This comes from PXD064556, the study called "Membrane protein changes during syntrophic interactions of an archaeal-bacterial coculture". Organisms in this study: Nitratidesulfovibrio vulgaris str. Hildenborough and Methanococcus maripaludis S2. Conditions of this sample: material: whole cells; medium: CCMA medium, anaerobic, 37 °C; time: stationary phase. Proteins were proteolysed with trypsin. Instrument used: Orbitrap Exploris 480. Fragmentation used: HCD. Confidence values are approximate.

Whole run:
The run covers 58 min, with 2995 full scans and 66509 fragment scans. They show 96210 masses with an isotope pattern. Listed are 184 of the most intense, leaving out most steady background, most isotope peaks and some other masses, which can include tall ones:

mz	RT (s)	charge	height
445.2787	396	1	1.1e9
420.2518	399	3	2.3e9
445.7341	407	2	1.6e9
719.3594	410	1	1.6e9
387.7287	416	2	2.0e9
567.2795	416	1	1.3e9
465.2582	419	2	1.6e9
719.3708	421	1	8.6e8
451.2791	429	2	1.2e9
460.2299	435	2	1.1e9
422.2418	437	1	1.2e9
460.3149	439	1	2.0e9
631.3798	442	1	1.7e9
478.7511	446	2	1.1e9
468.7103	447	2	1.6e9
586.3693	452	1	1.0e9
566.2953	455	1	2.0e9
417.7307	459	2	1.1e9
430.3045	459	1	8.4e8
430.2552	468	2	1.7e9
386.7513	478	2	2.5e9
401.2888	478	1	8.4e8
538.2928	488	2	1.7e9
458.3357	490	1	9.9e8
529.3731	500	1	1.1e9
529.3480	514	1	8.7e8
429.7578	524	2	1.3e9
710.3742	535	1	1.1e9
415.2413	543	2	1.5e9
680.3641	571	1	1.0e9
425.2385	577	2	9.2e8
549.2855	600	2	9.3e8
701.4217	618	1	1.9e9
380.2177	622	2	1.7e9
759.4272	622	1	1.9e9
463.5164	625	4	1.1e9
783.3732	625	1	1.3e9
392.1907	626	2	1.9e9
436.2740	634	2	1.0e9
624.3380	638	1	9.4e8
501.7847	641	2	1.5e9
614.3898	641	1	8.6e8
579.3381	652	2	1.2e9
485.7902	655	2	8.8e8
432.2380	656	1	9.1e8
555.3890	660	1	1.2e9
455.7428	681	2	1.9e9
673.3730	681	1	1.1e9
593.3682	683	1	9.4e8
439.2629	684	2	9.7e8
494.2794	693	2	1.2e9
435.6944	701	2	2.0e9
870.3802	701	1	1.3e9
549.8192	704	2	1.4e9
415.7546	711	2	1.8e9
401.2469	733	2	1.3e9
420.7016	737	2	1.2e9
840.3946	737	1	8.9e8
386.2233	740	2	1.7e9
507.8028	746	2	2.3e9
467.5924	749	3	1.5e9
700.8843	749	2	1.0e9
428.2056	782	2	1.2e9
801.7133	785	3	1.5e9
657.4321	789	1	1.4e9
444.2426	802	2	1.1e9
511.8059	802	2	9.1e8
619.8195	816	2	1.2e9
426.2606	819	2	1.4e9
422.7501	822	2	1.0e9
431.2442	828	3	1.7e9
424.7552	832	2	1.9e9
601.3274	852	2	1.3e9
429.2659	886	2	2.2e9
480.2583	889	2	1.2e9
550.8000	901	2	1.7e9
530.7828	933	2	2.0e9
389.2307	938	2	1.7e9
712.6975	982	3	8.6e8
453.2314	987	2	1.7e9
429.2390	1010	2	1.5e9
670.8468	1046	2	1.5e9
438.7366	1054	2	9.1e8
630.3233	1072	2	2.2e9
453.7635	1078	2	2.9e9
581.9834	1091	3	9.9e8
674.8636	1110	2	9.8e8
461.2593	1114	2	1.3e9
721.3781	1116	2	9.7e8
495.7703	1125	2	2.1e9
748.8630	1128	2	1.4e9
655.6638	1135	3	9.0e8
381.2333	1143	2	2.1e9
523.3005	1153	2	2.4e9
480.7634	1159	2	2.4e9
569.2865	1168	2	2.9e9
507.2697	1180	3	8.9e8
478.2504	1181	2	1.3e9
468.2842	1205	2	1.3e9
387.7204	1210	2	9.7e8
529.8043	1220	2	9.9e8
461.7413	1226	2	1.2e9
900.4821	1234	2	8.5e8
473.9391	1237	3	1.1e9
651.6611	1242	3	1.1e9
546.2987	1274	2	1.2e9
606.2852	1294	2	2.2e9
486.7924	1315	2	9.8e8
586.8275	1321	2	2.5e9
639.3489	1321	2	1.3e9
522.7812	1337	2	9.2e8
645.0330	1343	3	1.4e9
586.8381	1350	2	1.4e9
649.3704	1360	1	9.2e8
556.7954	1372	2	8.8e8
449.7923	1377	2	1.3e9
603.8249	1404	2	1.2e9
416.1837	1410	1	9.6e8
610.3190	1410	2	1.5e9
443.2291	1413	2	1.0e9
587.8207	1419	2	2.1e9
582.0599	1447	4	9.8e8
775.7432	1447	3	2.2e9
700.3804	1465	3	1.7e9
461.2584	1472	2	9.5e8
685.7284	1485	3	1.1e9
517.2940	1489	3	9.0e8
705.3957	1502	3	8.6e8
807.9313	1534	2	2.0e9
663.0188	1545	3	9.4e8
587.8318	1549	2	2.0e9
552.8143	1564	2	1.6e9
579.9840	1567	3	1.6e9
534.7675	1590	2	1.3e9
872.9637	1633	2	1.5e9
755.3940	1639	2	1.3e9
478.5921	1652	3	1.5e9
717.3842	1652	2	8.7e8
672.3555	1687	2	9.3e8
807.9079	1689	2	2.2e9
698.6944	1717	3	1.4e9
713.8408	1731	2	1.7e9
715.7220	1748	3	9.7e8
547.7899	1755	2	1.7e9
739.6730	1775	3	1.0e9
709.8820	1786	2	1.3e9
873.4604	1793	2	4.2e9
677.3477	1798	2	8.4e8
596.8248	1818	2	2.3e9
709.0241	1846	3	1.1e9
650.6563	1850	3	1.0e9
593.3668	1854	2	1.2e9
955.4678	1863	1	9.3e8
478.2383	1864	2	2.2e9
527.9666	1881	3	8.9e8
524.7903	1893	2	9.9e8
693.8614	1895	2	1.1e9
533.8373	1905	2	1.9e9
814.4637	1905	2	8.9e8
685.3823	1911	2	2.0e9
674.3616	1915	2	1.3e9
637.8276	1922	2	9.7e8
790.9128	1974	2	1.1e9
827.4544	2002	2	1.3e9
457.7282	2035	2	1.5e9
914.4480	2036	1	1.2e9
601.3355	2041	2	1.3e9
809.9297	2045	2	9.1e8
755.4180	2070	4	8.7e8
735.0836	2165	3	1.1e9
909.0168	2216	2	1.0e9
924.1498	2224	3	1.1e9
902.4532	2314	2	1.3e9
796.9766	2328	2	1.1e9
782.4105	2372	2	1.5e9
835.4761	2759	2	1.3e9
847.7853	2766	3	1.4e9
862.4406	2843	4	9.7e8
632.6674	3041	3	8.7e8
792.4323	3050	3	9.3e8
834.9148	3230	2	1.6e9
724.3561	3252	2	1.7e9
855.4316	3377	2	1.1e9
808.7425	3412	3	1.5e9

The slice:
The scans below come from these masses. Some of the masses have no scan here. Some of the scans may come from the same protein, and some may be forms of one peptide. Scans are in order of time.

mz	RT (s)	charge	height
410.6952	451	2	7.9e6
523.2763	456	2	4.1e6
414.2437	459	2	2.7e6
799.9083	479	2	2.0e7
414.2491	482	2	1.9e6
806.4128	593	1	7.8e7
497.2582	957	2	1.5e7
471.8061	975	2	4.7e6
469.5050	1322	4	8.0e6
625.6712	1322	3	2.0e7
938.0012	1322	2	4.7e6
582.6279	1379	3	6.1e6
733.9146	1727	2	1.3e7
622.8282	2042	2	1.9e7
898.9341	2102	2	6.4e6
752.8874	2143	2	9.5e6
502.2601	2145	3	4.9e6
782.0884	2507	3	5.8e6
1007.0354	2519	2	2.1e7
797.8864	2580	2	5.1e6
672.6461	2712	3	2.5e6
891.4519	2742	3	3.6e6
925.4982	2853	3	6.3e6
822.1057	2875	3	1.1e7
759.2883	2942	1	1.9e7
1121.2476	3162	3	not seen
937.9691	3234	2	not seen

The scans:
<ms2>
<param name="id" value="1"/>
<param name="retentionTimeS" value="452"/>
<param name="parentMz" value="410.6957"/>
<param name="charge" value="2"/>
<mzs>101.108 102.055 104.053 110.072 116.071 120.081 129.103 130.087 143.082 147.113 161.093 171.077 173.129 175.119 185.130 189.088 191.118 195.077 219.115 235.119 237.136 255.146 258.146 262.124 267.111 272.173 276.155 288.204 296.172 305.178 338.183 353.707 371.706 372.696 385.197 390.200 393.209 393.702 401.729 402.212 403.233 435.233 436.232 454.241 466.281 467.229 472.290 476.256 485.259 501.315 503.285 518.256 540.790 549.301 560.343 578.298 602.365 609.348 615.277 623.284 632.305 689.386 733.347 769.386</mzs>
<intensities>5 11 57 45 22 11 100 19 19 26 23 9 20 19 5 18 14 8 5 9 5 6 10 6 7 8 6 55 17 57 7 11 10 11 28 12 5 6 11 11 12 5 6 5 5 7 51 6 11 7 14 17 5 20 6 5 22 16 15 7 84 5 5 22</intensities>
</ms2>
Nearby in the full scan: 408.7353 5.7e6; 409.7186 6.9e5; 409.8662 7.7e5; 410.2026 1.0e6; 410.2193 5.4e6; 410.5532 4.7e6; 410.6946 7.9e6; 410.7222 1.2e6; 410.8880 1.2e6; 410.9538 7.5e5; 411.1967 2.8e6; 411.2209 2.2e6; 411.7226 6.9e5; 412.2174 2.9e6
Annotation:
* 175.12 = y1
* 288.20 = y2
* 403.23 = y3
* 518.26 = y4
* 632.31 = y5
* 733.35 = y6
* 189.09 = b2
* 615.28 = y5-NH3
* 171.08 = b2-H2O
* 161.09 = a2
Candidate: STNDDIR
Assignment confidence: firm, 99%

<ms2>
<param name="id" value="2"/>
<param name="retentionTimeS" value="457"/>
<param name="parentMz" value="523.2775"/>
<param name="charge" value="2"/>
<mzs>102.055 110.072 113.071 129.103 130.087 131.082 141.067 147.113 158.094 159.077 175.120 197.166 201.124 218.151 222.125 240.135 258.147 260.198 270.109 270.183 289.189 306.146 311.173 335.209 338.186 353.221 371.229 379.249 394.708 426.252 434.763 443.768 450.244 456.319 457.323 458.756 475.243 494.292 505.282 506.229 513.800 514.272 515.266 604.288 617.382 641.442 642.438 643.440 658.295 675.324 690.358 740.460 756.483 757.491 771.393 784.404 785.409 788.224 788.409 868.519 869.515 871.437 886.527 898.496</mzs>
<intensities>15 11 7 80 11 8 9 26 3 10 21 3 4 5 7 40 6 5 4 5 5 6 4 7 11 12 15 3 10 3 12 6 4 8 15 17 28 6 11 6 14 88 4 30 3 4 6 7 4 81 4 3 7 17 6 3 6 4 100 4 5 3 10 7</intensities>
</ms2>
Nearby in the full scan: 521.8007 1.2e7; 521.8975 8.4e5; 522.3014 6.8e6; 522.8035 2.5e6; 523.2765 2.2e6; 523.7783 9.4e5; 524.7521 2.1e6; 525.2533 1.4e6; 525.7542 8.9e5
Annotation:
* 175.12 = y1
* 338.19 = y2
* 475.24 = y3
* 604.29 = y4
* 675.32 = y5
* 788.41 = y6
* 394.71 = y6(2+)
* 458.76 = y7(2+)
* 258.15 = b2
* 371.23 = b3
* 871.44 = b7
* 158.09 = y1-NH3
* 658.30 = y5-NH3
* 898.50 = y7-H2O
* 450.24 = y7-NH3(2+)
* 240.14 = b2-H2O
* 353.22 = b3-H2O
* 690.36 = b6-H2O
* 102.06 = a1
* 514.27 = p-H2O(2+)
* 110.07 = immonium H
Candidate: EKLAEHYR
Assignment confidence: firm, 99%

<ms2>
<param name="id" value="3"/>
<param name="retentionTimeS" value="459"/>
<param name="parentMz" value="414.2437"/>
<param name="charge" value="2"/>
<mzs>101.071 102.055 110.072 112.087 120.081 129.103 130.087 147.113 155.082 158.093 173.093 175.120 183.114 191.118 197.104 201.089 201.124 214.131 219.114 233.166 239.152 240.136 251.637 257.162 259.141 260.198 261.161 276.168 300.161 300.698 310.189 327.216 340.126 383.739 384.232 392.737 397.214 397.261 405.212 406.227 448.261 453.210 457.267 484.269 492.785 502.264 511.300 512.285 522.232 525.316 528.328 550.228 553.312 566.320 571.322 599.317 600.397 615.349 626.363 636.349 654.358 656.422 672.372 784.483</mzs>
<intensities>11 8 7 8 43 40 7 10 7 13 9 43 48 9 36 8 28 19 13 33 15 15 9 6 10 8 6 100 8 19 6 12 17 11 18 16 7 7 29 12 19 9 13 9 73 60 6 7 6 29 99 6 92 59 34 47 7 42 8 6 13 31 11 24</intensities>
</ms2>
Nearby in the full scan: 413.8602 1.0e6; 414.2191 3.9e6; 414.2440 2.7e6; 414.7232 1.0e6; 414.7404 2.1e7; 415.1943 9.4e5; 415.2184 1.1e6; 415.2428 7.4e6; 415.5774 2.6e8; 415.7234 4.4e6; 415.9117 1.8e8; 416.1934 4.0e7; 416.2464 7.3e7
Annotation:
* 175.12 = y1
* 571.32 = y5
* 257.16 = b2
* 158.09 = y1-NH3
* 214.13 = y2-H2O
* 327.22 = y3-H2O
* 553.31 = y5-H2O
* 239.15 = b2-H2O
* 240.14 = b2-NH3
* 101.07 = immonium Q
* 102.06 = immonium E
* 112.09 = immonium R-NH3
Candidate: KQPELGR
Assignment confidence: fair, 70%
Other possibilities: none of these (speculative, 30%)

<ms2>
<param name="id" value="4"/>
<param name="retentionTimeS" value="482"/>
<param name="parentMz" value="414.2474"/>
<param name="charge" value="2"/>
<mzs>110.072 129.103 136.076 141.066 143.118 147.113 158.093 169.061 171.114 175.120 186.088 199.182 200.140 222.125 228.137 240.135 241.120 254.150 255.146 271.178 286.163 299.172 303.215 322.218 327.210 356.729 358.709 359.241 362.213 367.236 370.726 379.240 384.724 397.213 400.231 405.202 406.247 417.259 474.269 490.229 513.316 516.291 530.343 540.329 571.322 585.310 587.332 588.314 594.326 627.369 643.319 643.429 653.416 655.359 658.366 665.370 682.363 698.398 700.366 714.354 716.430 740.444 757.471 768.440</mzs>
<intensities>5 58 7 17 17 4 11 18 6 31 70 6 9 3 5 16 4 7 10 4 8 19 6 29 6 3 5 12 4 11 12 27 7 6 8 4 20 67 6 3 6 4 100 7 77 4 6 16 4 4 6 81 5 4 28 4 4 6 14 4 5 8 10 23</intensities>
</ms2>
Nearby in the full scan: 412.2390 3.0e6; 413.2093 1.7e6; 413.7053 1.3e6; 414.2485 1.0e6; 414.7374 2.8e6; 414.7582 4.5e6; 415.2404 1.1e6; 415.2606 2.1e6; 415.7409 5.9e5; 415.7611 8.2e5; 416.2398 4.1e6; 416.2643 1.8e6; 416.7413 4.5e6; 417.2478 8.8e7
Annotation:
* 175.12 = y1
* 474.27 = y4
* 571.32 = y5
* 286.16 = y5(2+)
* 158.09 = y1-NH3
* 682.36 = y6-NH3
* 240.14 = b2-NH3
Candidate: KQPELGR
Assignment confidence: good, 85%
Other possibilities: none of these (speculative, 15%)

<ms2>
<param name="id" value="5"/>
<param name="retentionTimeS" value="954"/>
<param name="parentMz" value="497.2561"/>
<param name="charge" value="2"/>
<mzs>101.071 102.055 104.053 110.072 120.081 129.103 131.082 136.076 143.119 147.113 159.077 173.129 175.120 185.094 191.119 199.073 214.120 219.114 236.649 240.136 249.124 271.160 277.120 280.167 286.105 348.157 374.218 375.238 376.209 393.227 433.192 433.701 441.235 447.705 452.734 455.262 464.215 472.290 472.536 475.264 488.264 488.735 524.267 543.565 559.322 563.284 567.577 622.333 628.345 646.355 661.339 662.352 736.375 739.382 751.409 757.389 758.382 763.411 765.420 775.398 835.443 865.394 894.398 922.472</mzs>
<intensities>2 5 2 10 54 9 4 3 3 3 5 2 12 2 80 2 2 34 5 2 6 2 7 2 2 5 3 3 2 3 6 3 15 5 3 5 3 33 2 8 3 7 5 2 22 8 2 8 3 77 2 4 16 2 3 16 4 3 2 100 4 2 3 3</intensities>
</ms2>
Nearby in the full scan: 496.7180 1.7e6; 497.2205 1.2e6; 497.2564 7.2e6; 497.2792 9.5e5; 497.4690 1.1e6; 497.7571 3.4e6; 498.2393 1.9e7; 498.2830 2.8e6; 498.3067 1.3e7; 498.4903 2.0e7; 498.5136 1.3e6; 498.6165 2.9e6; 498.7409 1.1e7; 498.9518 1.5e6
Annotation:
* 175.12 = y1
* 375.24 = y3
* 472.29 = y4
* 236.65 = y4(2+)
* 559.32 = y5
* 280.17 = y5(2+)
* 646.36 = y6
* 775.40 = y7
* 922.47 = y8
* 219.11 = b2
* 348.16 = b3
* 455.26 = y4-NH3
* 271.16 = y5-H2O(2+)
* 628.35 = y6-H2O
* 757.39 = y7-H2O
* 452.73 = y8-H2O(2+)
* 191.12 = a2
* 185.09 = int SP
* 249.12 = int FE-CO
* 277.12 = int FE
* 102.06 = immonium E
* 120.08 = immonium F
Candidate: AFESSPSLR
Assignment confidence: firm, 99%

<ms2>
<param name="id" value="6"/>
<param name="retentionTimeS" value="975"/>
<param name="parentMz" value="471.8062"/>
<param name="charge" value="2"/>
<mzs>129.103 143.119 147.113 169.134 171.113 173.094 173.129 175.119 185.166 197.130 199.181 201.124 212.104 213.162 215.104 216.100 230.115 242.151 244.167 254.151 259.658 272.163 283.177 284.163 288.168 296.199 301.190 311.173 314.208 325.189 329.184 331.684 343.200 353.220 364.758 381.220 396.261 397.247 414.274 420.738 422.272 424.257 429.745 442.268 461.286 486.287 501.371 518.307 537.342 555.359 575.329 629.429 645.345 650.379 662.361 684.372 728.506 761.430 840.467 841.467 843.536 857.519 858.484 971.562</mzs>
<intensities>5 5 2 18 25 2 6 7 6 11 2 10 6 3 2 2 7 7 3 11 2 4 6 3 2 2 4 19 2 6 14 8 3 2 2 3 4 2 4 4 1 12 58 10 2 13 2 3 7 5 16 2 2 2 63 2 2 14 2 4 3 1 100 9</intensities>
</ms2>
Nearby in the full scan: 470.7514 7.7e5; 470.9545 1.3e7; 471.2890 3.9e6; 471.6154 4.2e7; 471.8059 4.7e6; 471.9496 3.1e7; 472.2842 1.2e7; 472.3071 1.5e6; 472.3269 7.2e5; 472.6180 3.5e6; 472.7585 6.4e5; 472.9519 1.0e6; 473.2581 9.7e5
Annotation:
* 147.11 = y1
* 201.12 = b2
* 329.18 = b3
* 442.27 = b4
* 129.10 = y1-H2O
* 311.17 = b3-H2O
* 424.26 = b4-H2O
* 537.34 = b5-H2O
* 173.13 = a2
* 301.19 = a3
* 414.27 = a4
* 143.12 = immonium K(ac)
Candidate: ISQIIAK[Acetyl]K
Assignment confidence: speculative, 30%
Other possibilities: ISQLIAK[Acetyl]K (speculative, 30%); none of these (tentative, 40%)
Leucine and isoleucine cannot be told apart here.
Probably mixed in: LGATVIPVSGGGTKR/3 at m/z 471.61, with b2 171.11, y1 175.12, b3 242.15, b4 343.20, y4 461.29, y5 518.31, y6 575.33, y7 662.36, y8 761.43, y9 858.48, y10 971.56

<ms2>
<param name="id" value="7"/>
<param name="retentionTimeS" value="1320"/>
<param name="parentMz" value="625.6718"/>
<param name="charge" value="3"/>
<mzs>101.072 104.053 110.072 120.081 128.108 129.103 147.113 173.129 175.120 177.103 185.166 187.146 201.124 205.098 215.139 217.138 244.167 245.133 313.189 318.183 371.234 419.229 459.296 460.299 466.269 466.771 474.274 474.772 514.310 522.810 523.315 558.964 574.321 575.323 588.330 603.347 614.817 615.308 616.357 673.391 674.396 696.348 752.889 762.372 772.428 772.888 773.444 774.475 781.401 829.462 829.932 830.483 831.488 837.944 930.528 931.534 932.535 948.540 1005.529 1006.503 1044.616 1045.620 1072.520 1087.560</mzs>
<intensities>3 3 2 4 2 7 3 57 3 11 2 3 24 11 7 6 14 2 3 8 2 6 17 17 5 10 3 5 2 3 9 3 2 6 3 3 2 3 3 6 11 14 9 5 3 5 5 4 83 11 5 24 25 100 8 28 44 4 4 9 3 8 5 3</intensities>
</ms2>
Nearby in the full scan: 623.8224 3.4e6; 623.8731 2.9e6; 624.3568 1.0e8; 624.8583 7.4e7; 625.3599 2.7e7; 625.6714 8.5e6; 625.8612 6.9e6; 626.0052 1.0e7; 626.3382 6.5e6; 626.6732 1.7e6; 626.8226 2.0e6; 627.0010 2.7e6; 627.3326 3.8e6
Annotation:
* 175.12 = y1
* 588.33 = y4
* 1072.52 = y9
* 614.82 = y10(2+)
* 696.35 = y11(2+)
* 752.89 = y12(2+)
* 781.40 = y13(2+)
* 837.94 = y14(2+)
* 558.96 = y14(3+)
* 201.12 = b2
* 371.23 = b4
* 772.89 = y13-NH3(2+)
* 173.13 = a2
* 110.07 = immonium H
Candidate: TVIGLYRPNSGEIHYR
Assignment confidence: firm, 99%
Probably mixed in: GFITGVVDPSKK/2 at m/z 624.36, with y1 147.11, b2 205.10, b3 318.18, b4 419.23, y4 459.30, y5 574.32, b6 575.32, y6 673.39, y9 930.53

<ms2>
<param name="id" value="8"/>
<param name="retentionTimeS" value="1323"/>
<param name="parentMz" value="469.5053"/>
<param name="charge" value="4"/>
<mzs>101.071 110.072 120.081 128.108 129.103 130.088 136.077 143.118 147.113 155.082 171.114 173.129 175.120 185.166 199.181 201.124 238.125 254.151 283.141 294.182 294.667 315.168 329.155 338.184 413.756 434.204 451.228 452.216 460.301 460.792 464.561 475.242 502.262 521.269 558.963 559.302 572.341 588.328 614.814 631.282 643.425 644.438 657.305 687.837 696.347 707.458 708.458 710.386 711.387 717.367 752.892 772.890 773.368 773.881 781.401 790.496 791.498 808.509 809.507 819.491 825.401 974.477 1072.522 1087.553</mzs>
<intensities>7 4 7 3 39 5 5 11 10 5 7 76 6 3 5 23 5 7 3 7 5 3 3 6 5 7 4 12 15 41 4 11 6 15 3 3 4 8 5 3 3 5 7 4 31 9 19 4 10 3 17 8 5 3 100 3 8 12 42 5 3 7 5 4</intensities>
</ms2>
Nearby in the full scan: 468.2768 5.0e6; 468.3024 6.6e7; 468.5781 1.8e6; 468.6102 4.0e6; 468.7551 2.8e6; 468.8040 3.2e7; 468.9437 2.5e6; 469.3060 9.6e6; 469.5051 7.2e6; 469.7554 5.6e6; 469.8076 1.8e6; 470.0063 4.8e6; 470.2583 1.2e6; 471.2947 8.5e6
The same neutral mass as scan 7, at another charge and at about the same time. The peaks in common include scan 7's y1, y4, y9, y10(2+), y11(2+), y12(2+), y13(2+) and y14(3+).
Annotation:
* 175.12 = y1
* 338.18 = y2
* 475.24 = y3
* 238.13 = y3(2+)
* 588.33 = y4
* 294.67 = y4(2+)
* 717.37 = y5
* 1072.52 = y9
* 614.81 = y10(2+)
* 696.35 = y11(2+)
* 752.89 = y12(2+)
* 502.26 = y12(3+)
* 781.40 = y13(2+)
* 521.27 = y13(3+)
* 558.96 = y14(3+)
* 201.12 = b2
* 687.84 = y11-NH3(2+)
* 772.89 = y13-NH3(2+)
* 173.13 = a2
* 143.12 = int IG-CO
* 171.11 = int IG
* 110.07 = immonium H
* 136.08 = immonium Y
* 559.30 = y14(3+)+i
Candidate: TVIGLYRPNSGEIHYR
Assignment confidence: firm, 99%

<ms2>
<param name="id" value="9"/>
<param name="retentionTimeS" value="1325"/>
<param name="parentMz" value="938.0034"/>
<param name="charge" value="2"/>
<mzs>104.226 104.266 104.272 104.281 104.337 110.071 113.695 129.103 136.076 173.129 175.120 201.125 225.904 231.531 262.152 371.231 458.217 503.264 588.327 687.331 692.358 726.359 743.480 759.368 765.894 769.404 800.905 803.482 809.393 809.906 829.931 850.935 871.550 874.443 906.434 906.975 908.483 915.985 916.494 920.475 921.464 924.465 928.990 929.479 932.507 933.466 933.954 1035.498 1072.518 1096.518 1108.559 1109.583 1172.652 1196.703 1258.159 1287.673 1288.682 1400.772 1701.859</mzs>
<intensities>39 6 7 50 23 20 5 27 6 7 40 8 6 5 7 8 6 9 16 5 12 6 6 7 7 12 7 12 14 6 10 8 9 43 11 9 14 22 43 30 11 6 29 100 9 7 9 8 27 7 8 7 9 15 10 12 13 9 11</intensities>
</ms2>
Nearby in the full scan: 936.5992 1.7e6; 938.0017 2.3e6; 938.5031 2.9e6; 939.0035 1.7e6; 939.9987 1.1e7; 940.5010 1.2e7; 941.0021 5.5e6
Same neutral mass as scan 8, in a different charge state and at about the same time. Shared peaks include that scan's b2, y1, y4 and y9.
Annotation:
* 175.12 = y1
* 588.33 = y4
* 1072.52 = y9
* 201.13 = b2
* 371.23 = b4
* 803.48 = b7
* 1287.67 = b12
* 1400.77 = b13
* 769.40 = b14(2+)
* 850.94 = b15(2+)
* 458.22 = y3-NH3
* 687.33 = y11-H2O(2+)
* 692.36 = b13-NH3(2+)
* 173.13 = a2
* 928.99 = p-H2O(2+)
* 929.48 = p-NH3(2+)
* 110.07 = immonium H
* 136.08 = immonium Y
* 1288.68 = b12+i
Candidate: TVIGLYRPNSGEIHYR
Assignment confidence: good, 90%

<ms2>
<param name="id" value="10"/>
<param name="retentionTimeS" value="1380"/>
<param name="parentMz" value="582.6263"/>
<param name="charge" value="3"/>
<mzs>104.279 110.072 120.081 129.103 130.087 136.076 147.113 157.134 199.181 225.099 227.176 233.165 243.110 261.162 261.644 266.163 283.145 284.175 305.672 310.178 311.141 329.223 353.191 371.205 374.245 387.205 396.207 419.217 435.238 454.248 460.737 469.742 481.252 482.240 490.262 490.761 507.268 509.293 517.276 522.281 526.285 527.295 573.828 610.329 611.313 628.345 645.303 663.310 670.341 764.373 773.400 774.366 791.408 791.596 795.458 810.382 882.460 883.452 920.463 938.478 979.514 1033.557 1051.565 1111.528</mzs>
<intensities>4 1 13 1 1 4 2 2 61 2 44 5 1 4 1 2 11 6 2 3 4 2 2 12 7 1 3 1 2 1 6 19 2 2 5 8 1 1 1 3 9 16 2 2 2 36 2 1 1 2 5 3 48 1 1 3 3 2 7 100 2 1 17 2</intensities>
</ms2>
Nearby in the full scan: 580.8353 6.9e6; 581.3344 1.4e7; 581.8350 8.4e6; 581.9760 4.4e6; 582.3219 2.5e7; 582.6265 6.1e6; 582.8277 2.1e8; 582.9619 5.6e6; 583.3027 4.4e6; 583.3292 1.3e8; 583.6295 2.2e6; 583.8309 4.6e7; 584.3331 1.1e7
Annotation:
* 435.24 = y3
* 1111.53 = y9
* 522.28 = b4
* 261.64 = b4(2+)
* 419.22 = b7(2+)
* 938.48 = b8
* 469.74 = b8(2+)
* 353.19 = b6-NH3(2+)
* 920.46 = b8-H2O
* 460.74 = b8-H2O(2+)
* 110.07 = immonium H
* 136.08 = immonium Y
Candidate: RIDHLSDTEMLPYR
Assignment confidence: fair, 70%
Other possibilities: none of these (speculative, 30%)
Probably mixed in: ILFYTGVSHK/2 at m/z 582.83, with y1 147.11, b2 227.18, y2 284.18, y3 371.21, b3 374.25, y5 527.30, y6 628.35, y7 791.41, y9 1051.57

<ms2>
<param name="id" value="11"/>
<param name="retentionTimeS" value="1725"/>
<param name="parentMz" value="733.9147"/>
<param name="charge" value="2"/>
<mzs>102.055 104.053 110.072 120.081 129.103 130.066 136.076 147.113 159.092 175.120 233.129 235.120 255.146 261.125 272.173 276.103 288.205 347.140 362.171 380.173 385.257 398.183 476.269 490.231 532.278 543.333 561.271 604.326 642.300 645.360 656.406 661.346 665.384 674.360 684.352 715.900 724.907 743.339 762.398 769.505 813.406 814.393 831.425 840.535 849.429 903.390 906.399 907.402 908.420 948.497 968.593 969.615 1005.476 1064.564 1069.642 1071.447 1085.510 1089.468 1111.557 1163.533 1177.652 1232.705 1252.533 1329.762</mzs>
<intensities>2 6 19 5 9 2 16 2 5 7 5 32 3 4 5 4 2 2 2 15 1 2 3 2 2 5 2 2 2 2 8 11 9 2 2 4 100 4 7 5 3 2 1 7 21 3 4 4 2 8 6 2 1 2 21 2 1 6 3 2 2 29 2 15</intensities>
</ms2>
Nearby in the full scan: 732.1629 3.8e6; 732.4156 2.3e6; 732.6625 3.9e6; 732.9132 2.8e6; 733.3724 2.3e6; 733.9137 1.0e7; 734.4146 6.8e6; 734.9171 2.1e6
Annotation:
* 175.12 = y1
* 272.17 = y2
* 385.26 = y3
* 543.33 = y5
* 656.41 = y6
* 840.54 = y8
* 968.59 = y9
* 1069.64 = y10
* 1232.71 = y11
* 1329.76 = y12
* 665.38 = y12(2+)
* 235.12 = b2
* 398.18 = b3
* 255.15 = y2-NH3
* 380.17 = b3-H2O
* 1064.56 = b10-H2O
* 1177.65 = b11-H2O
* 724.91 = p-H2O(2+)
* 233.13 = int PY-CO
* 261.13 = int PY
* 362.17 = int PYT
* 490.23 = int PYTQ
* 561.27 = int PYTQA
* 110.07 = immonium H
* 136.08 = immonium Y
Candidate: HPYTQALLSAIPR
Assignment confidence: firm, 99%
Probably mixed in: SGMAPDKESWYVSTGQGMLR/3 at m/z 734.01, with b3 276.10, y2 288.21, b4 347.14, y4 476.27, y5 604.33, y6 661.35, y7 762.40, y8 849.43, b9 903.39, y9 948.50, b10 1089.47, y10 1111.56, b11 1252.53

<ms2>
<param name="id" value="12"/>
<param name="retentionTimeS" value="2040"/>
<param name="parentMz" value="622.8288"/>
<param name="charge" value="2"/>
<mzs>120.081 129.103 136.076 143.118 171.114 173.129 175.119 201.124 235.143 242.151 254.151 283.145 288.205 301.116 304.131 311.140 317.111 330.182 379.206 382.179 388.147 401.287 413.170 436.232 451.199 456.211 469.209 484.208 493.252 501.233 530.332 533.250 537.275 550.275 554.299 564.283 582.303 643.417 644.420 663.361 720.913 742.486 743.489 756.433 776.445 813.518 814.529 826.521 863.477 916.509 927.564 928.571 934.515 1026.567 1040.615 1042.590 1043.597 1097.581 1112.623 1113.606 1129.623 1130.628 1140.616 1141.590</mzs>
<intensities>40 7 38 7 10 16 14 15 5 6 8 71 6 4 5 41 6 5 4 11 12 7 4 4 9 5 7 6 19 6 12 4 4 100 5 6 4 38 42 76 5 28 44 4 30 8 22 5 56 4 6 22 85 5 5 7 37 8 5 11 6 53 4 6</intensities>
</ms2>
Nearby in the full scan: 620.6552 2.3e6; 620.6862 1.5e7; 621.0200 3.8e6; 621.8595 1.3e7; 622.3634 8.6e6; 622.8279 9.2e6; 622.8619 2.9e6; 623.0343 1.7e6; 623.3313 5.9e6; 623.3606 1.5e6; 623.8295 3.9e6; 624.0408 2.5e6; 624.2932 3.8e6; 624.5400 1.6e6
Annotation:
* 175.12 = y1
* 379.21 = y3
* 436.23 = y4
* 493.25 = y5
* 550.28 = y6
* 663.36 = y7
* 776.45 = y8
* 863.48 = y9
* 934.52 = y10
* 1097.58 = y11
* 311.14 = b2
* 382.18 = b3
* 469.21 = b4
* 533.25 = y6-NH3
* 916.51 = y10-H2O
* 451.20 = b4-H2O
* 564.28 = b5-H2O
* 283.15 = a2
* 143.12 = int IG-CO
* 171.11 = int IG
* 120.08 = immonium F
* 136.08 = immonium Y
Candidate: FYASLIGGGFGR
Assignment confidence: firm, 99%
Probably mixed in: ISDNAVLEIIR/2 at m/z 621.86, with b2 201.12, y2 288.21, y3 401.29, b5 501.23, y4 530.33, y5 643.42, y6 742.49, y7 813.52, y8 927.56, y9 1042.59, y10 1129.62

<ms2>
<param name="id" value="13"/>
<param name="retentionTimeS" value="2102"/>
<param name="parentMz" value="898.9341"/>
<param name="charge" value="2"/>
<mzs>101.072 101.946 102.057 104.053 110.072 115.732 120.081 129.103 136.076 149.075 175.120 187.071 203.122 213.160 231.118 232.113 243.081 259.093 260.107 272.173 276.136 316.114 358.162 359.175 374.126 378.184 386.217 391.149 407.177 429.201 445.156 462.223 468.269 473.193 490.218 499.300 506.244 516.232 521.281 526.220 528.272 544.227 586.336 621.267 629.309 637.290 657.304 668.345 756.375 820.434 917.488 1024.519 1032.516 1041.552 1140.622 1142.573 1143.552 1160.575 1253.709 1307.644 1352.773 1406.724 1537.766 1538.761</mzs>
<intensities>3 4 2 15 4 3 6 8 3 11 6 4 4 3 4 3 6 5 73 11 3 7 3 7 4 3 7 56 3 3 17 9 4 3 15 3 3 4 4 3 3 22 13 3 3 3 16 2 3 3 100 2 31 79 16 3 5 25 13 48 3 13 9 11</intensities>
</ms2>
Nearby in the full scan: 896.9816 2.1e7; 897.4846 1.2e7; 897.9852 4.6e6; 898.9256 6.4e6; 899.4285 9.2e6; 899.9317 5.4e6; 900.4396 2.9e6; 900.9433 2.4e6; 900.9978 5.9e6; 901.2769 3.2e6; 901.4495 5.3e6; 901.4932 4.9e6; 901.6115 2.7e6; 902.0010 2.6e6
Annotation:
* 175.12 = y1
* 272.17 = y2
* 386.22 = y3
* 499.30 = y4
* 586.34 = y5
* 820.43 = y7
* 917.49 = y8
* 1032.52 = y9
* 1160.58 = y10
* 1307.64 = y11
* 1406.72 = y12
* 1537.77 = y13
* 260.11 = b2
* 391.15 = b3
* 490.22 = b4
* 637.29 = b5
* 1142.57 = y10-H2O
* 1143.55 = y10-NH3
* 243.08 = b2-NH3
* 374.13 = b3-NH3
* 473.19 = b4-NH3
* 232.11 = a2
* 462.22 = a4
* 203.12 = int MV-CO
* 231.12 = int MV
* 276.14 = int FQ
* 359.18 = int QMV
* 378.18 = int MVF
* 506.24 = int QMVF
* 101.07 = immonium Q
* 104.05 = immonium M
* 120.08 = immonium F
* 136.08 = immonium Y
* 1538.76 = y13+i
Candidate: MQMVFQDPYASLNPR
Assignment confidence: firm, 99%
Probably mixed in: DAEEVLVPYLAEHGVR/2 at m/z 898.96, with b2 187.07, b3 316.11, b4 445.16, y4 468.27, b5 544.23, y9 1041.55, y10 1140.62, y11 1253.71, y12 1352.77

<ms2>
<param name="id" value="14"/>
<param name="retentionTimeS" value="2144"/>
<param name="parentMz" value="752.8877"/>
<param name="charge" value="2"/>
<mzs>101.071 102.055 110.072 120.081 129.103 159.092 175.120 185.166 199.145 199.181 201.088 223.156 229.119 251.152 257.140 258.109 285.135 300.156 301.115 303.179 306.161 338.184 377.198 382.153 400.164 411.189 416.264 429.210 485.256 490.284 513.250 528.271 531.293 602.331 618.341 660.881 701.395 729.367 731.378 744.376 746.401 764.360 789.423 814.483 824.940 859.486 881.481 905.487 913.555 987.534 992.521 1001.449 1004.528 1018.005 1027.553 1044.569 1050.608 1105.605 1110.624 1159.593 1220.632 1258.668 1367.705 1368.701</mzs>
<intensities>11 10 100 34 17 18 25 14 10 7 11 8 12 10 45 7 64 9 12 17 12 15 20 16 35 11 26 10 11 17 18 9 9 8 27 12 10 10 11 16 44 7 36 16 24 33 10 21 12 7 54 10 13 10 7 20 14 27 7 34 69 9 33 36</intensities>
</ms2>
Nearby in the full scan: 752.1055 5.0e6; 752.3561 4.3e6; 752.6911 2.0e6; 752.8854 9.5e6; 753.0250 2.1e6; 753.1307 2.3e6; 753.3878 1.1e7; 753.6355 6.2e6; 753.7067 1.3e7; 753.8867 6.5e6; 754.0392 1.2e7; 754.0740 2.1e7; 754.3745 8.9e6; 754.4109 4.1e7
Annotation:
* 175.12 = y1
* 416.26 = y3
* 531.29 = y4
* 905.49 = y8
* 992.52 = y9
* 1105.61 = y10
* 1220.63 = y11
* 1367.71 = y12
* 285.14 = b2
* 400.16 = b3
* 513.25 = b4
* 382.15 = b3-H2O
* 257.14 = a2
* 485.26 = a4
* 744.38 = p-NH3(2+)
* 229.12 = int DI
* 101.07 = immonium Q
* 110.07 = immonium H
* 120.08 = immonium F
* 1368.70 = y12+i
Candidate: HFDISGGFLDQLR
Assignment confidence: firm, 99%
Probably mixed in: EAVEVSEQEVDGQLQQLAMR/3 at m/z 753.70, with b2 201.09, b3 300.16, y2 306.16, y3 377.20, y4 490.28, b5 528.27, y5 618.34, y6 746.40, y7 859.49, b9 1001.45, y9 1044.57, y10 1159.59, y11 1258.67

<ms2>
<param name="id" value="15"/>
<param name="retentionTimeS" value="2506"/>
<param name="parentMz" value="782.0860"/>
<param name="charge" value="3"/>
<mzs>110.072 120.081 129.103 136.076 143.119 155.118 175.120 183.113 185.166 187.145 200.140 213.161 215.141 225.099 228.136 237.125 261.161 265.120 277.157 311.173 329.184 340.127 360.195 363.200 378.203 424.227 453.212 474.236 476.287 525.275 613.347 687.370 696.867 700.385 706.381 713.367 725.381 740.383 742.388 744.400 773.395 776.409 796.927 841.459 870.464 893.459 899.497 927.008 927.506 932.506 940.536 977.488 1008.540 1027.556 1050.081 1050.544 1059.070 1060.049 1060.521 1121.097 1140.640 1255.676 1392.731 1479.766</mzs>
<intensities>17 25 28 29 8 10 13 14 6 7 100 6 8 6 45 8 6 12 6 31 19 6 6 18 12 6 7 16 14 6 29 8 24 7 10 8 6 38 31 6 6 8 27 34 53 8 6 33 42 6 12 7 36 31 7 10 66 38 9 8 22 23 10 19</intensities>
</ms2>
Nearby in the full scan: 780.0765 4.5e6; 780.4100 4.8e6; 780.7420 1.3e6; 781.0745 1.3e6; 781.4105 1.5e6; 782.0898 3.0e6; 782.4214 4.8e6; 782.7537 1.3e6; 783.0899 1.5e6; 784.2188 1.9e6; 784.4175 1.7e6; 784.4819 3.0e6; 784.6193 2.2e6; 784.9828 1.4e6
Annotation:
* 175.12 = y1
* 363.20 = y3
* 476.29 = y4
* 613.35 = y5
* 742.39 = y6
* 841.46 = y7
* 940.54 = y8
* 1027.56 = y9
* 1140.64 = y10
* 1255.68 = y11
* 1392.73 = y12
* 696.87 = y12(2+)
* 1479.77 = y13
* 740.38 = y13(2+)
* 796.93 = y14(2+)
* 870.46 = y15(2+)
* 927.01 = y16(2+)
* 1008.54 = y17(2+)
* 1059.07 = y18(2+)
* 706.38 = y18(3+)
* 228.14 = b2
* 329.18 = b3
* 1050.54 = y18-NH3(2+)
* 311.17 = b3-H2O
* 474.24 = b4-H2O
* 200.14 = a2
* 776.41 = p-NH3(3+)
* 187.15 = int LT-CO
* 215.14 = int LT
* 225.10 = int SH
* 237.13 = int TY-CO
* 261.16 = int LF
* 265.12 = int TY
* 277.16 = int YL
* 340.13 = int SHD
* 360.20 = int LTY-H2O
* 378.20 = int LTY
* 424.23 = int YLF
* 453.21 = int ISHD
* 525.28 = int TYLF
* 110.07 = immonium H
* 120.08 = immonium F
* 136.08 = immonium Y
* 927.51 = y16(2+)+i
Candidate: NLTYLFISHDLSVVEHISTR
Assignment confidence: firm, 99%

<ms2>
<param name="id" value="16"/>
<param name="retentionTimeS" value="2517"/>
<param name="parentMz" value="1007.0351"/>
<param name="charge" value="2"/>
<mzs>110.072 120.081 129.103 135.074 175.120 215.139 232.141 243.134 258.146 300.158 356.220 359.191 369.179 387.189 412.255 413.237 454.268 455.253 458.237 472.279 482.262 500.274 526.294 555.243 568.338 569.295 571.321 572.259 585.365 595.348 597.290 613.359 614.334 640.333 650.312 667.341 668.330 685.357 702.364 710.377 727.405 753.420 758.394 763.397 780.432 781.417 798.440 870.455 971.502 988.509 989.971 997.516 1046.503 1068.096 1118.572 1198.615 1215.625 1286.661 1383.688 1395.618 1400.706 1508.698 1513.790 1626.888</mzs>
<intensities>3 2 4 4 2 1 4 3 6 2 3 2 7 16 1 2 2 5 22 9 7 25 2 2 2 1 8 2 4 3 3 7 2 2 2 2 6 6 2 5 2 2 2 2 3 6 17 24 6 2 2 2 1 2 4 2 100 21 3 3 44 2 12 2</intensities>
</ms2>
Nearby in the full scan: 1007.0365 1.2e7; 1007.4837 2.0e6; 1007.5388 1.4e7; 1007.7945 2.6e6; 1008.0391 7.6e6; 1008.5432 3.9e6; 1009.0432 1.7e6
Annotation:
* 175.12 = y1
* 232.14 = y2
* 458.24 = y4
* 571.32 = y5
* 702.36 = y6
* 870.46 = y8
* 971.50 = y9
* 1118.57 = y10
* 1215.63 = y11
* 1286.66 = y12
* 1400.71 = y13
* 1513.79 = y14
* 1626.89 = y15
* 258.15 = b3
* 387.19 = b4
* 500.27 = b5
* 613.36 = b6
* 727.41 = b7
* 798.44 = b8
* 1383.69 = y13-NH3
* 369.18 = b4-H2O
* 482.26 = b5-H2O
* 595.35 = b6-H2O
* 710.38 = b7-NH3
* 780.43 = b8-H2O
* 781.42 = b8-NH3
* 472.28 = a5
* 585.37 = a6
* 215.14 = int LE-CO
* 243.13 = int LE
* 300.16 = int GLE
* 356.22 = int LEL
* 412.26 = int LINA
* 120.08 = immonium F
Candidate: SGLELINAPFTPAMLPEGR
Assignment confidence: firm, 99%

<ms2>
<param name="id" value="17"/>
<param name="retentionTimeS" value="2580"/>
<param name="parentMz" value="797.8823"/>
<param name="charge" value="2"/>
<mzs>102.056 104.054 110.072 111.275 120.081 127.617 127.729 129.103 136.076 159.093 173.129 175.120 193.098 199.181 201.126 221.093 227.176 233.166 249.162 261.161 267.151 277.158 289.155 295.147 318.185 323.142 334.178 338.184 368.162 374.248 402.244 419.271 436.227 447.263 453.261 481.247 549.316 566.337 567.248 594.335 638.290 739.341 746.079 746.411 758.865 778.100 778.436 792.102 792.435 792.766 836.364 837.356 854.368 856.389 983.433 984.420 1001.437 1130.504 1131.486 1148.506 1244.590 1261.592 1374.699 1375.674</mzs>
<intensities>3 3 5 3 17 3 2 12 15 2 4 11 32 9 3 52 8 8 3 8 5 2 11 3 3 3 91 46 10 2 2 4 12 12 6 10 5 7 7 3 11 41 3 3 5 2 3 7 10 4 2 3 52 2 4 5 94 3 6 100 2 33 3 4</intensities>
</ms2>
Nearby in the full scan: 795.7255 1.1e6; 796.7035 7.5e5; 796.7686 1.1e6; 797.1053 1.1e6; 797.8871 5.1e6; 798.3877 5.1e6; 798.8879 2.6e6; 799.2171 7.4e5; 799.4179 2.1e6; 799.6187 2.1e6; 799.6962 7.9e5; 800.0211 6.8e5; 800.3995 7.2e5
Annotation:
* 175.12 = y1
* 338.18 = y2
* 638.29 = y5
* 739.34 = y6
* 854.37 = y7
* 1001.44 = y8
* 1148.51 = y9
* 1261.59 = y10
* 221.09 = b2
* 334.18 = b3
* 447.26 = b4
* 594.34 = b5
* 836.36 = y7-H2O
* 983.43 = y8-H2O
* 984.42 = y8-NH3
* 1130.50 = y9-H2O
* 1131.49 = y9-NH3
* 193.10 = a2
* 419.27 = a4
* 566.34 = a5
* 199.18 = int LL-CO
* 227.18 = int LL
* 233.17 = int LF-CO
* 249.16 = int YL-CO
* 261.16 = int LF
* 267.15 = int FF-CO
* 277.16 = int YL
* 295.15 = int FF
* 374.25 = int LLF
* 120.08 = immonium F
* 136.08 = immonium Y
Candidate: GYLLFFDTANDYR
Assignment confidence: firm, 99%

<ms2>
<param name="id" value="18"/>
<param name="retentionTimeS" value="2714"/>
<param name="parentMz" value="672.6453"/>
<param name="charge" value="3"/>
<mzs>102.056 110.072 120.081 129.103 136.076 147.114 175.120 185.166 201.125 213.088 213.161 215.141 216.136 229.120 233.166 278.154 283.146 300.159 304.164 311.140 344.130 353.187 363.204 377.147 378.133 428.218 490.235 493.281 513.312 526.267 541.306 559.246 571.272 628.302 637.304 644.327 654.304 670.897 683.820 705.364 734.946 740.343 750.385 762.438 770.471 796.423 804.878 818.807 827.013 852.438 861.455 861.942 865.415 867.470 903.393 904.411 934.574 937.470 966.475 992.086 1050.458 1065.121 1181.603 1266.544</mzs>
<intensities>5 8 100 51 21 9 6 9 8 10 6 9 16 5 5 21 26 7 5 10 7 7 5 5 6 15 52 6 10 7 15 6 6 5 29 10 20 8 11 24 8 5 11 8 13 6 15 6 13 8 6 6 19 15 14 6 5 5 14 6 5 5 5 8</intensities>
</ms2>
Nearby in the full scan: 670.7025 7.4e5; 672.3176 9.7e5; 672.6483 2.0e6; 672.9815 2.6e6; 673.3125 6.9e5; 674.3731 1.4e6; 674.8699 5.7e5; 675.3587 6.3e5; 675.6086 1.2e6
Annotation: none made
Candidate: no confident match

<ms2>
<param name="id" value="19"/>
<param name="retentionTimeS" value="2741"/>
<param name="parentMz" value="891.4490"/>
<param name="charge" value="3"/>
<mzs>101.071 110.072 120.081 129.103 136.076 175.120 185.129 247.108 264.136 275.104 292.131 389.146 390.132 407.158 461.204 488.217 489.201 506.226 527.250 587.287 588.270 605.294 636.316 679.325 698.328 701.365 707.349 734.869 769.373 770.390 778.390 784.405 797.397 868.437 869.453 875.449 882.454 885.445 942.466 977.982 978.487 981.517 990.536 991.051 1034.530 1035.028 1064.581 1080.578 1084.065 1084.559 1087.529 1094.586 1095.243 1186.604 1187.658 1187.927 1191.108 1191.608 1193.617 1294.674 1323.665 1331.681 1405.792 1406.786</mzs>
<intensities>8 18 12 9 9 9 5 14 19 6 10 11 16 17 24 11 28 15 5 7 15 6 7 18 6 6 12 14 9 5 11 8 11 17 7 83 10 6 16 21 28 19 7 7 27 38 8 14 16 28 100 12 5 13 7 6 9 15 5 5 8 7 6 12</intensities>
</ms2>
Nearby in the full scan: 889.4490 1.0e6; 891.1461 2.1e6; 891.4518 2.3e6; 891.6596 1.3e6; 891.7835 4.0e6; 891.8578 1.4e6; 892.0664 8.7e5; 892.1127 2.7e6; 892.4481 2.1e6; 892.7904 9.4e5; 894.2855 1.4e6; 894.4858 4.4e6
Annotation:
* 175.12 = y1
* 679.33 = y5
* 778.39 = y6
* 875.45 = y7
* 1087.53 = y9
* 1186.60 = y10
* 1323.67 = y11
* 942.47 = y16(2+)
* 977.98 = y17(2+)
* 1034.53 = y18(2+)
* 1084.07 = y19(2+)
* 1191.11 = y21(2+)
* 292.13 = b2
* 407.16 = b3
* 506.23 = b4
* 605.29 = b5
* 275.10 = b2-NH3
* 389.15 = b3-H2O
* 390.13 = b3-NH3
* 488.22 = b4-H2O
* 489.20 = b4-NH3
* 587.29 = b5-H2O
* 588.27 = b5-NH3
* 1331.68 = b12-H2O
* 734.87 = b13-H2O(2+)
* 784.41 = b14-H2O(2+)
* 101.07 = a1
* 264.14 = a2
* 885.45 = p-H2O(3+)
* 185.13 = int IA
* 110.07 = immonium H
* 120.08 = immonium F
* 136.08 = immonium Y
* 978.49 = y17(2+)+i
* 1035.03 = y18(2+)+i
* 1084.56 = y19(2+)+i
* 1191.61 = y21(2+)+i
Candidate: QYDVVIAGNIFEHVPDPVPFMER
Assignment confidence: firm, 99%

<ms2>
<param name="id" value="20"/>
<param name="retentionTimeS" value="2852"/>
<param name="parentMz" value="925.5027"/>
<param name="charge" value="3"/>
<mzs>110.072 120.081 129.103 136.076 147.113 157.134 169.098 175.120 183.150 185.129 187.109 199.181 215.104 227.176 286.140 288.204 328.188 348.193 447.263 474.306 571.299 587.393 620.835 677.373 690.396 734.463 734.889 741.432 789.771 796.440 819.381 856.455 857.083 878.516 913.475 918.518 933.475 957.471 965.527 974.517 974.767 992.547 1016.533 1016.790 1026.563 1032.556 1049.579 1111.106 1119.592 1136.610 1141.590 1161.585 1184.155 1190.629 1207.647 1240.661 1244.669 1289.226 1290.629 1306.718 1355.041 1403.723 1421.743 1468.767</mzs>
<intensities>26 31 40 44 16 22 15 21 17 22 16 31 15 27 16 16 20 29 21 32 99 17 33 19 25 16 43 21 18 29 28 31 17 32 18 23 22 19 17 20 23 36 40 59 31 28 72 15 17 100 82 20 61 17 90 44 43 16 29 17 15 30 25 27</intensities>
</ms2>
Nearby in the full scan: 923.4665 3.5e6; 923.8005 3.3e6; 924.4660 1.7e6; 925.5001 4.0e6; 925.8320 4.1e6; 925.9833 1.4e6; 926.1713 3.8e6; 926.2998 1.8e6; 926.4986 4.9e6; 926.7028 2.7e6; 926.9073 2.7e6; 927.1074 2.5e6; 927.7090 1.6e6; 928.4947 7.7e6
Annotation:
* 175.12 = y1
* 288.20 = y2
* 474.31 = y4
* 587.39 = y5
* 734.46 = y6
* 878.52 = y8
* 1049.58 = y10
* 1136.61 = y11
* 1207.65 = y12
* 1306.72 = y13
* 1421.74 = y14
* 185.13 = b2
* 741.43 = b7
* 856.46 = b8
* 913.48 = b9
* 1026.56 = b10
* 1141.59 = b11
* 571.30 = b11(2+)
* 1240.66 = b12
* 620.84 = b12(2+)
* 677.37 = b13(2+)
* 1468.77 = b14
* 734.89 = b14(2+)
* 1032.56 = y10-NH3
* 1119.59 = y11-NH3
* 1190.63 = y12-NH3
* 1403.72 = y14-H2O
* 157.13 = a2
* 169.10 = int SV-H2O
* 187.11 = int SV
* 215.10 = int DV
* 286.14 = int LDG
* 328.19 = int LDV
* 120.08 = immonium F
Candidate: AIGRETLDGLDVLDVASGNGSFLSVLR
Assignment confidence: firm, 99%
Probably mixed in: IAYVLEEVDAEMQVLK/2 at m/z 925.49, with y1 147.11, b3 348.19, b4 447.26, y8 933.48, y10 1161.59, y11 1290.63

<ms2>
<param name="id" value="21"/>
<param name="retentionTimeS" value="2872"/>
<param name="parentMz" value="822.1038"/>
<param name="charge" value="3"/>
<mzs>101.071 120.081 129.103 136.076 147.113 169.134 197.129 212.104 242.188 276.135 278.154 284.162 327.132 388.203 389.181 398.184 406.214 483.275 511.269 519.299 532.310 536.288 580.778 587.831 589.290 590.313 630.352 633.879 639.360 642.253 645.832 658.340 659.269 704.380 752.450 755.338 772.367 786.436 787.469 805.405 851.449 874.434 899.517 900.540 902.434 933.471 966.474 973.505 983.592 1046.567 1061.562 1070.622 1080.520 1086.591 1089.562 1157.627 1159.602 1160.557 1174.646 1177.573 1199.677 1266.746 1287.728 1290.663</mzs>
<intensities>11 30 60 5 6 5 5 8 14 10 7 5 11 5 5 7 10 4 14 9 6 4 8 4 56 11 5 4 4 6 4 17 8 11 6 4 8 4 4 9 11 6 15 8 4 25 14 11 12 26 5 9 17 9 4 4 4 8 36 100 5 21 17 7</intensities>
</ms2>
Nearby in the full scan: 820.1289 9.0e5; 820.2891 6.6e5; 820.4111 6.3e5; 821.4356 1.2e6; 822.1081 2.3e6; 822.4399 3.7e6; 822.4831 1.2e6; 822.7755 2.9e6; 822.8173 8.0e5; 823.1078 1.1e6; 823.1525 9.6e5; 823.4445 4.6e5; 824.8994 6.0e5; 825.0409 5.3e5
Annotation:
* 147.11 = y1
* 278.15 = y2
* 406.21 = y3
* 519.30 = y4
* 704.38 = y6
* 851.45 = y7
* 966.47 = y8
* 1080.52 = y9
* 1177.57 = y10
* 589.29 = y10(2+)
* 1290.66 = y11
* 645.83 = y11(2+)
* 242.19 = b2
* 639.36 = b6
* 752.45 = b7
* 899.52 = b8
* 1174.65 = b10
* 587.83 = b10(2+)
* 1287.73 = b11
* 973.51 = b17(2+)
* 1159.60 = b20(2+)
* 129.10 = y1-H2O
* 388.20 = y3-H2O
* 1160.56 = y10-NH3
* 580.78 = y10-NH3(2+)
* 1157.63 = b10-NH3
* 212.10 = int PN
* 276.14 = int FQ
* 327.13 = int PND
* 398.18 = int PGGW
* 511.27 = int PGGWL
* 536.29 = int LFFQ
* 658.34 = int PGGWLF
* 101.07 = immonium Q
* 120.08 = immonium F
Candidate: LKPGGWLFFQIPNDFNAIQMK
Assignment confidence: firm, 99%
Probably mixed in: SLGKLDEMVLLPVSPVVLSAELR/3 at m/z 822.48, with y7 787.47, b8 874.43, y9 983.59, y10 1070.62, b10 1086.59, b11 1199.68, y12 1266.75

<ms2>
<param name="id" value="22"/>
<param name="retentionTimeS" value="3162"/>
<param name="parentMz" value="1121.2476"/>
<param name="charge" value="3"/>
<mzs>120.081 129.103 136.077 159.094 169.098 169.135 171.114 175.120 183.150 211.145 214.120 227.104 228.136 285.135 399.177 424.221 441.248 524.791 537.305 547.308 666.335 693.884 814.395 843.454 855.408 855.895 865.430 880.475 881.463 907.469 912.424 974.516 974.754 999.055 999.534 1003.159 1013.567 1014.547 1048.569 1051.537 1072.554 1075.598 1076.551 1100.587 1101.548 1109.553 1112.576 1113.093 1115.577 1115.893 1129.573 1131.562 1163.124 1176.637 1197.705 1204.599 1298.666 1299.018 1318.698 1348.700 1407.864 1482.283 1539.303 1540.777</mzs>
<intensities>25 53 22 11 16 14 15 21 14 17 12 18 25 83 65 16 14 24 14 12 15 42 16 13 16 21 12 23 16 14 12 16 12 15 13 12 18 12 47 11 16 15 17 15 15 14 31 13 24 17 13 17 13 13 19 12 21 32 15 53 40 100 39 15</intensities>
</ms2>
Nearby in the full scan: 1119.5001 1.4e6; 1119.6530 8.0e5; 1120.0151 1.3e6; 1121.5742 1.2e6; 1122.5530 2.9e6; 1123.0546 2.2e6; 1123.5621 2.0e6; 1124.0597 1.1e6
Annotation:
* 175.12 = y1
* 843.45 = y7
* 1013.57 = y9
* 999.06 = y18(2+)
* 1113.09 = y20(2+)
* 1348.70 = y25(2+)
* 1482.28 = y28(2+)
* 1539.30 = y29(2+)
* 285.14 = b2
* 399.18 = b3
* 666.34 = b6
* 1115.58 = p-NH3(3+)
* 228.14 = int GIG
* 120.08 = immonium F
* 159.09 = immonium W
Candidate: FHNPGIGEGEVLDRVAAVMEQVGINPVWATR
Assignment confidence: good, 90%

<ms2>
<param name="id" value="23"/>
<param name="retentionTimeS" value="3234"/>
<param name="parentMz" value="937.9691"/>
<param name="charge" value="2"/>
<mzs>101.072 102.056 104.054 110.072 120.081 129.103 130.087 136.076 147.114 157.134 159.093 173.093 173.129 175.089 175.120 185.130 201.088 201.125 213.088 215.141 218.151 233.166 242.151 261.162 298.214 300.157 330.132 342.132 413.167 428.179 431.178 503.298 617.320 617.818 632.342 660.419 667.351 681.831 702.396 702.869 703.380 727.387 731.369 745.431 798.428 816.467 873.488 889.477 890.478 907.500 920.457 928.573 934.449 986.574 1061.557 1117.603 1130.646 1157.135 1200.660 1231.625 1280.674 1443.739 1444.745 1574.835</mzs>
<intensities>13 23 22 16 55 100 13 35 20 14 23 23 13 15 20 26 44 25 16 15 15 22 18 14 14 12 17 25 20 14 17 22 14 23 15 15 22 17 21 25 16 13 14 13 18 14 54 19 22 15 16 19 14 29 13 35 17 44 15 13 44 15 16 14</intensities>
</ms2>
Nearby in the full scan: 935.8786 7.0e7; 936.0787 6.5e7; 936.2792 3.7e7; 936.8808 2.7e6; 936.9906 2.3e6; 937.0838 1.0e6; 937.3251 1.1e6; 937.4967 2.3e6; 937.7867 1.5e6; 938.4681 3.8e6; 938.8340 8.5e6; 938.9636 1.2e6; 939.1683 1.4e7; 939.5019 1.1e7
Annotation: none made
Candidate: unassigned

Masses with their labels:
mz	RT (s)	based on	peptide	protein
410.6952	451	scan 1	STNDDIR	Conserved domain protein (Q726V4)
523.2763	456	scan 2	EKLAEHYR	Conserved domain protein (Q726V4)
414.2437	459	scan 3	KQPELGR (uncertain)	Conserved domain protein (Q726V4), if the peptide is right
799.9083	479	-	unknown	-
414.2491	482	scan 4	KQPELGR	Conserved domain protein (Q726V4)
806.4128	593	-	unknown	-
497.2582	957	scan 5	AFESSPSLR	Conserved domain protein (Q726V4)
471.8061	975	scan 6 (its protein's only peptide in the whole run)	ISQIIAK[Acetyl]K (only a guess)	a variant or close relative of trpF, if the peptide is right (rests on one peptide)
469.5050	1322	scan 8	TVIGLYRPNSGEIHYR	Oligopeptide/dipeptide ABC transporter, ATP-binding protein (Q72FP8)
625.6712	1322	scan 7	TVIGLYRPNSGEIHYR	Oligopeptide/dipeptide ABC transporter, ATP-binding protein (Q72FP8)
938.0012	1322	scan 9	TVIGLYRPNSGEIHYR	Oligopeptide/dipeptide ABC transporter, ATP-binding protein (Q72FP8)
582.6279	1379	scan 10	RIDHLSDTEMLPYR (uncertain)	Oligopeptide/dipeptide ABC transporter, ATP-binding protein (Q72FP8), if the peptide is right
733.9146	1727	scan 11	HPYTQALLSAIPR	Oligopeptide/dipeptide ABC transporter, ATP-binding protein (Q72FP8)
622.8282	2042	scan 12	FYASLIGGGFGR	Conserved domain protein (Q726V4)
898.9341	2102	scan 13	MQMVFQDPYASLNPR	Oligopeptide/dipeptide ABC transporter, ATP-binding protein (Q72FP8)
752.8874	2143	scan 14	HFDISGGFLDQLR	Oligopeptide/dipeptide ABC transporter, ATP-binding protein (Q72FP8)
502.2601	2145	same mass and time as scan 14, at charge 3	HFDISGGFLDQLR	Oligopeptide/dipeptide ABC transporter, ATP-binding protein (Q72FP8)
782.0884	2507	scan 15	NLTYLFISHDLSVVEHISTR	Oligopeptide/dipeptide ABC transporter, ATP-binding protein (Q72FP8)
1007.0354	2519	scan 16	SGLELINAPFTPAMLPEGR	Conserved domain protein (Q726V4)
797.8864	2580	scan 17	GYLLFFDTANDYR	Conserved domain protein (Q726V4)
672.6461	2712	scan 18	unknown	-
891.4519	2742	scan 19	QYDVVIAGNIFEHVPDPVPFMER	Conserved domain protein (Q726V4)
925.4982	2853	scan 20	AIGRETLDGLDVLDVASGNGSFLSVLR	Conserved domain protein (Q726V4)
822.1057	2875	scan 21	LKPGGWLFFQIPNDFNAIQMK	Conserved domain protein (Q726V4)
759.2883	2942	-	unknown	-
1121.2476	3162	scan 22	FHNPGIGEGEVLDRVAAVMEQVGINPVWATR	Oligopeptide/dipeptide ABC transporter, ATP-binding protein (Q72FP8)
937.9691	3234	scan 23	unknown	-

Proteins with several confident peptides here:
- Scans 1, 2, 4, 5, 12, 16, 17, 19, 20 and 21: 10 peptides of Conserved domain protein (DVU_3002, Q726V4, Nitratidesulfovibrio vulgaris). These scans cover residues 7-13, 109-121, 130-146, 160-186, 208-249, 254-274, 332-338 and 361-372 of its 382 residues. Scan 3 may belong here too.
- Scans 7, 8, 9, 11, 13, 14, 15 and 22: 6 peptides of Oligopeptide/dipeptide ABC transporter, ATP-binding protein (DVU_0165, Q72FP8, Nitratidesulfovibrio vulgaris). These scans cover residues 15-27, 72-87, 106-120, 133-163, 218-237 and 261-273 of its 337 residues. Scan 10 may belong here too.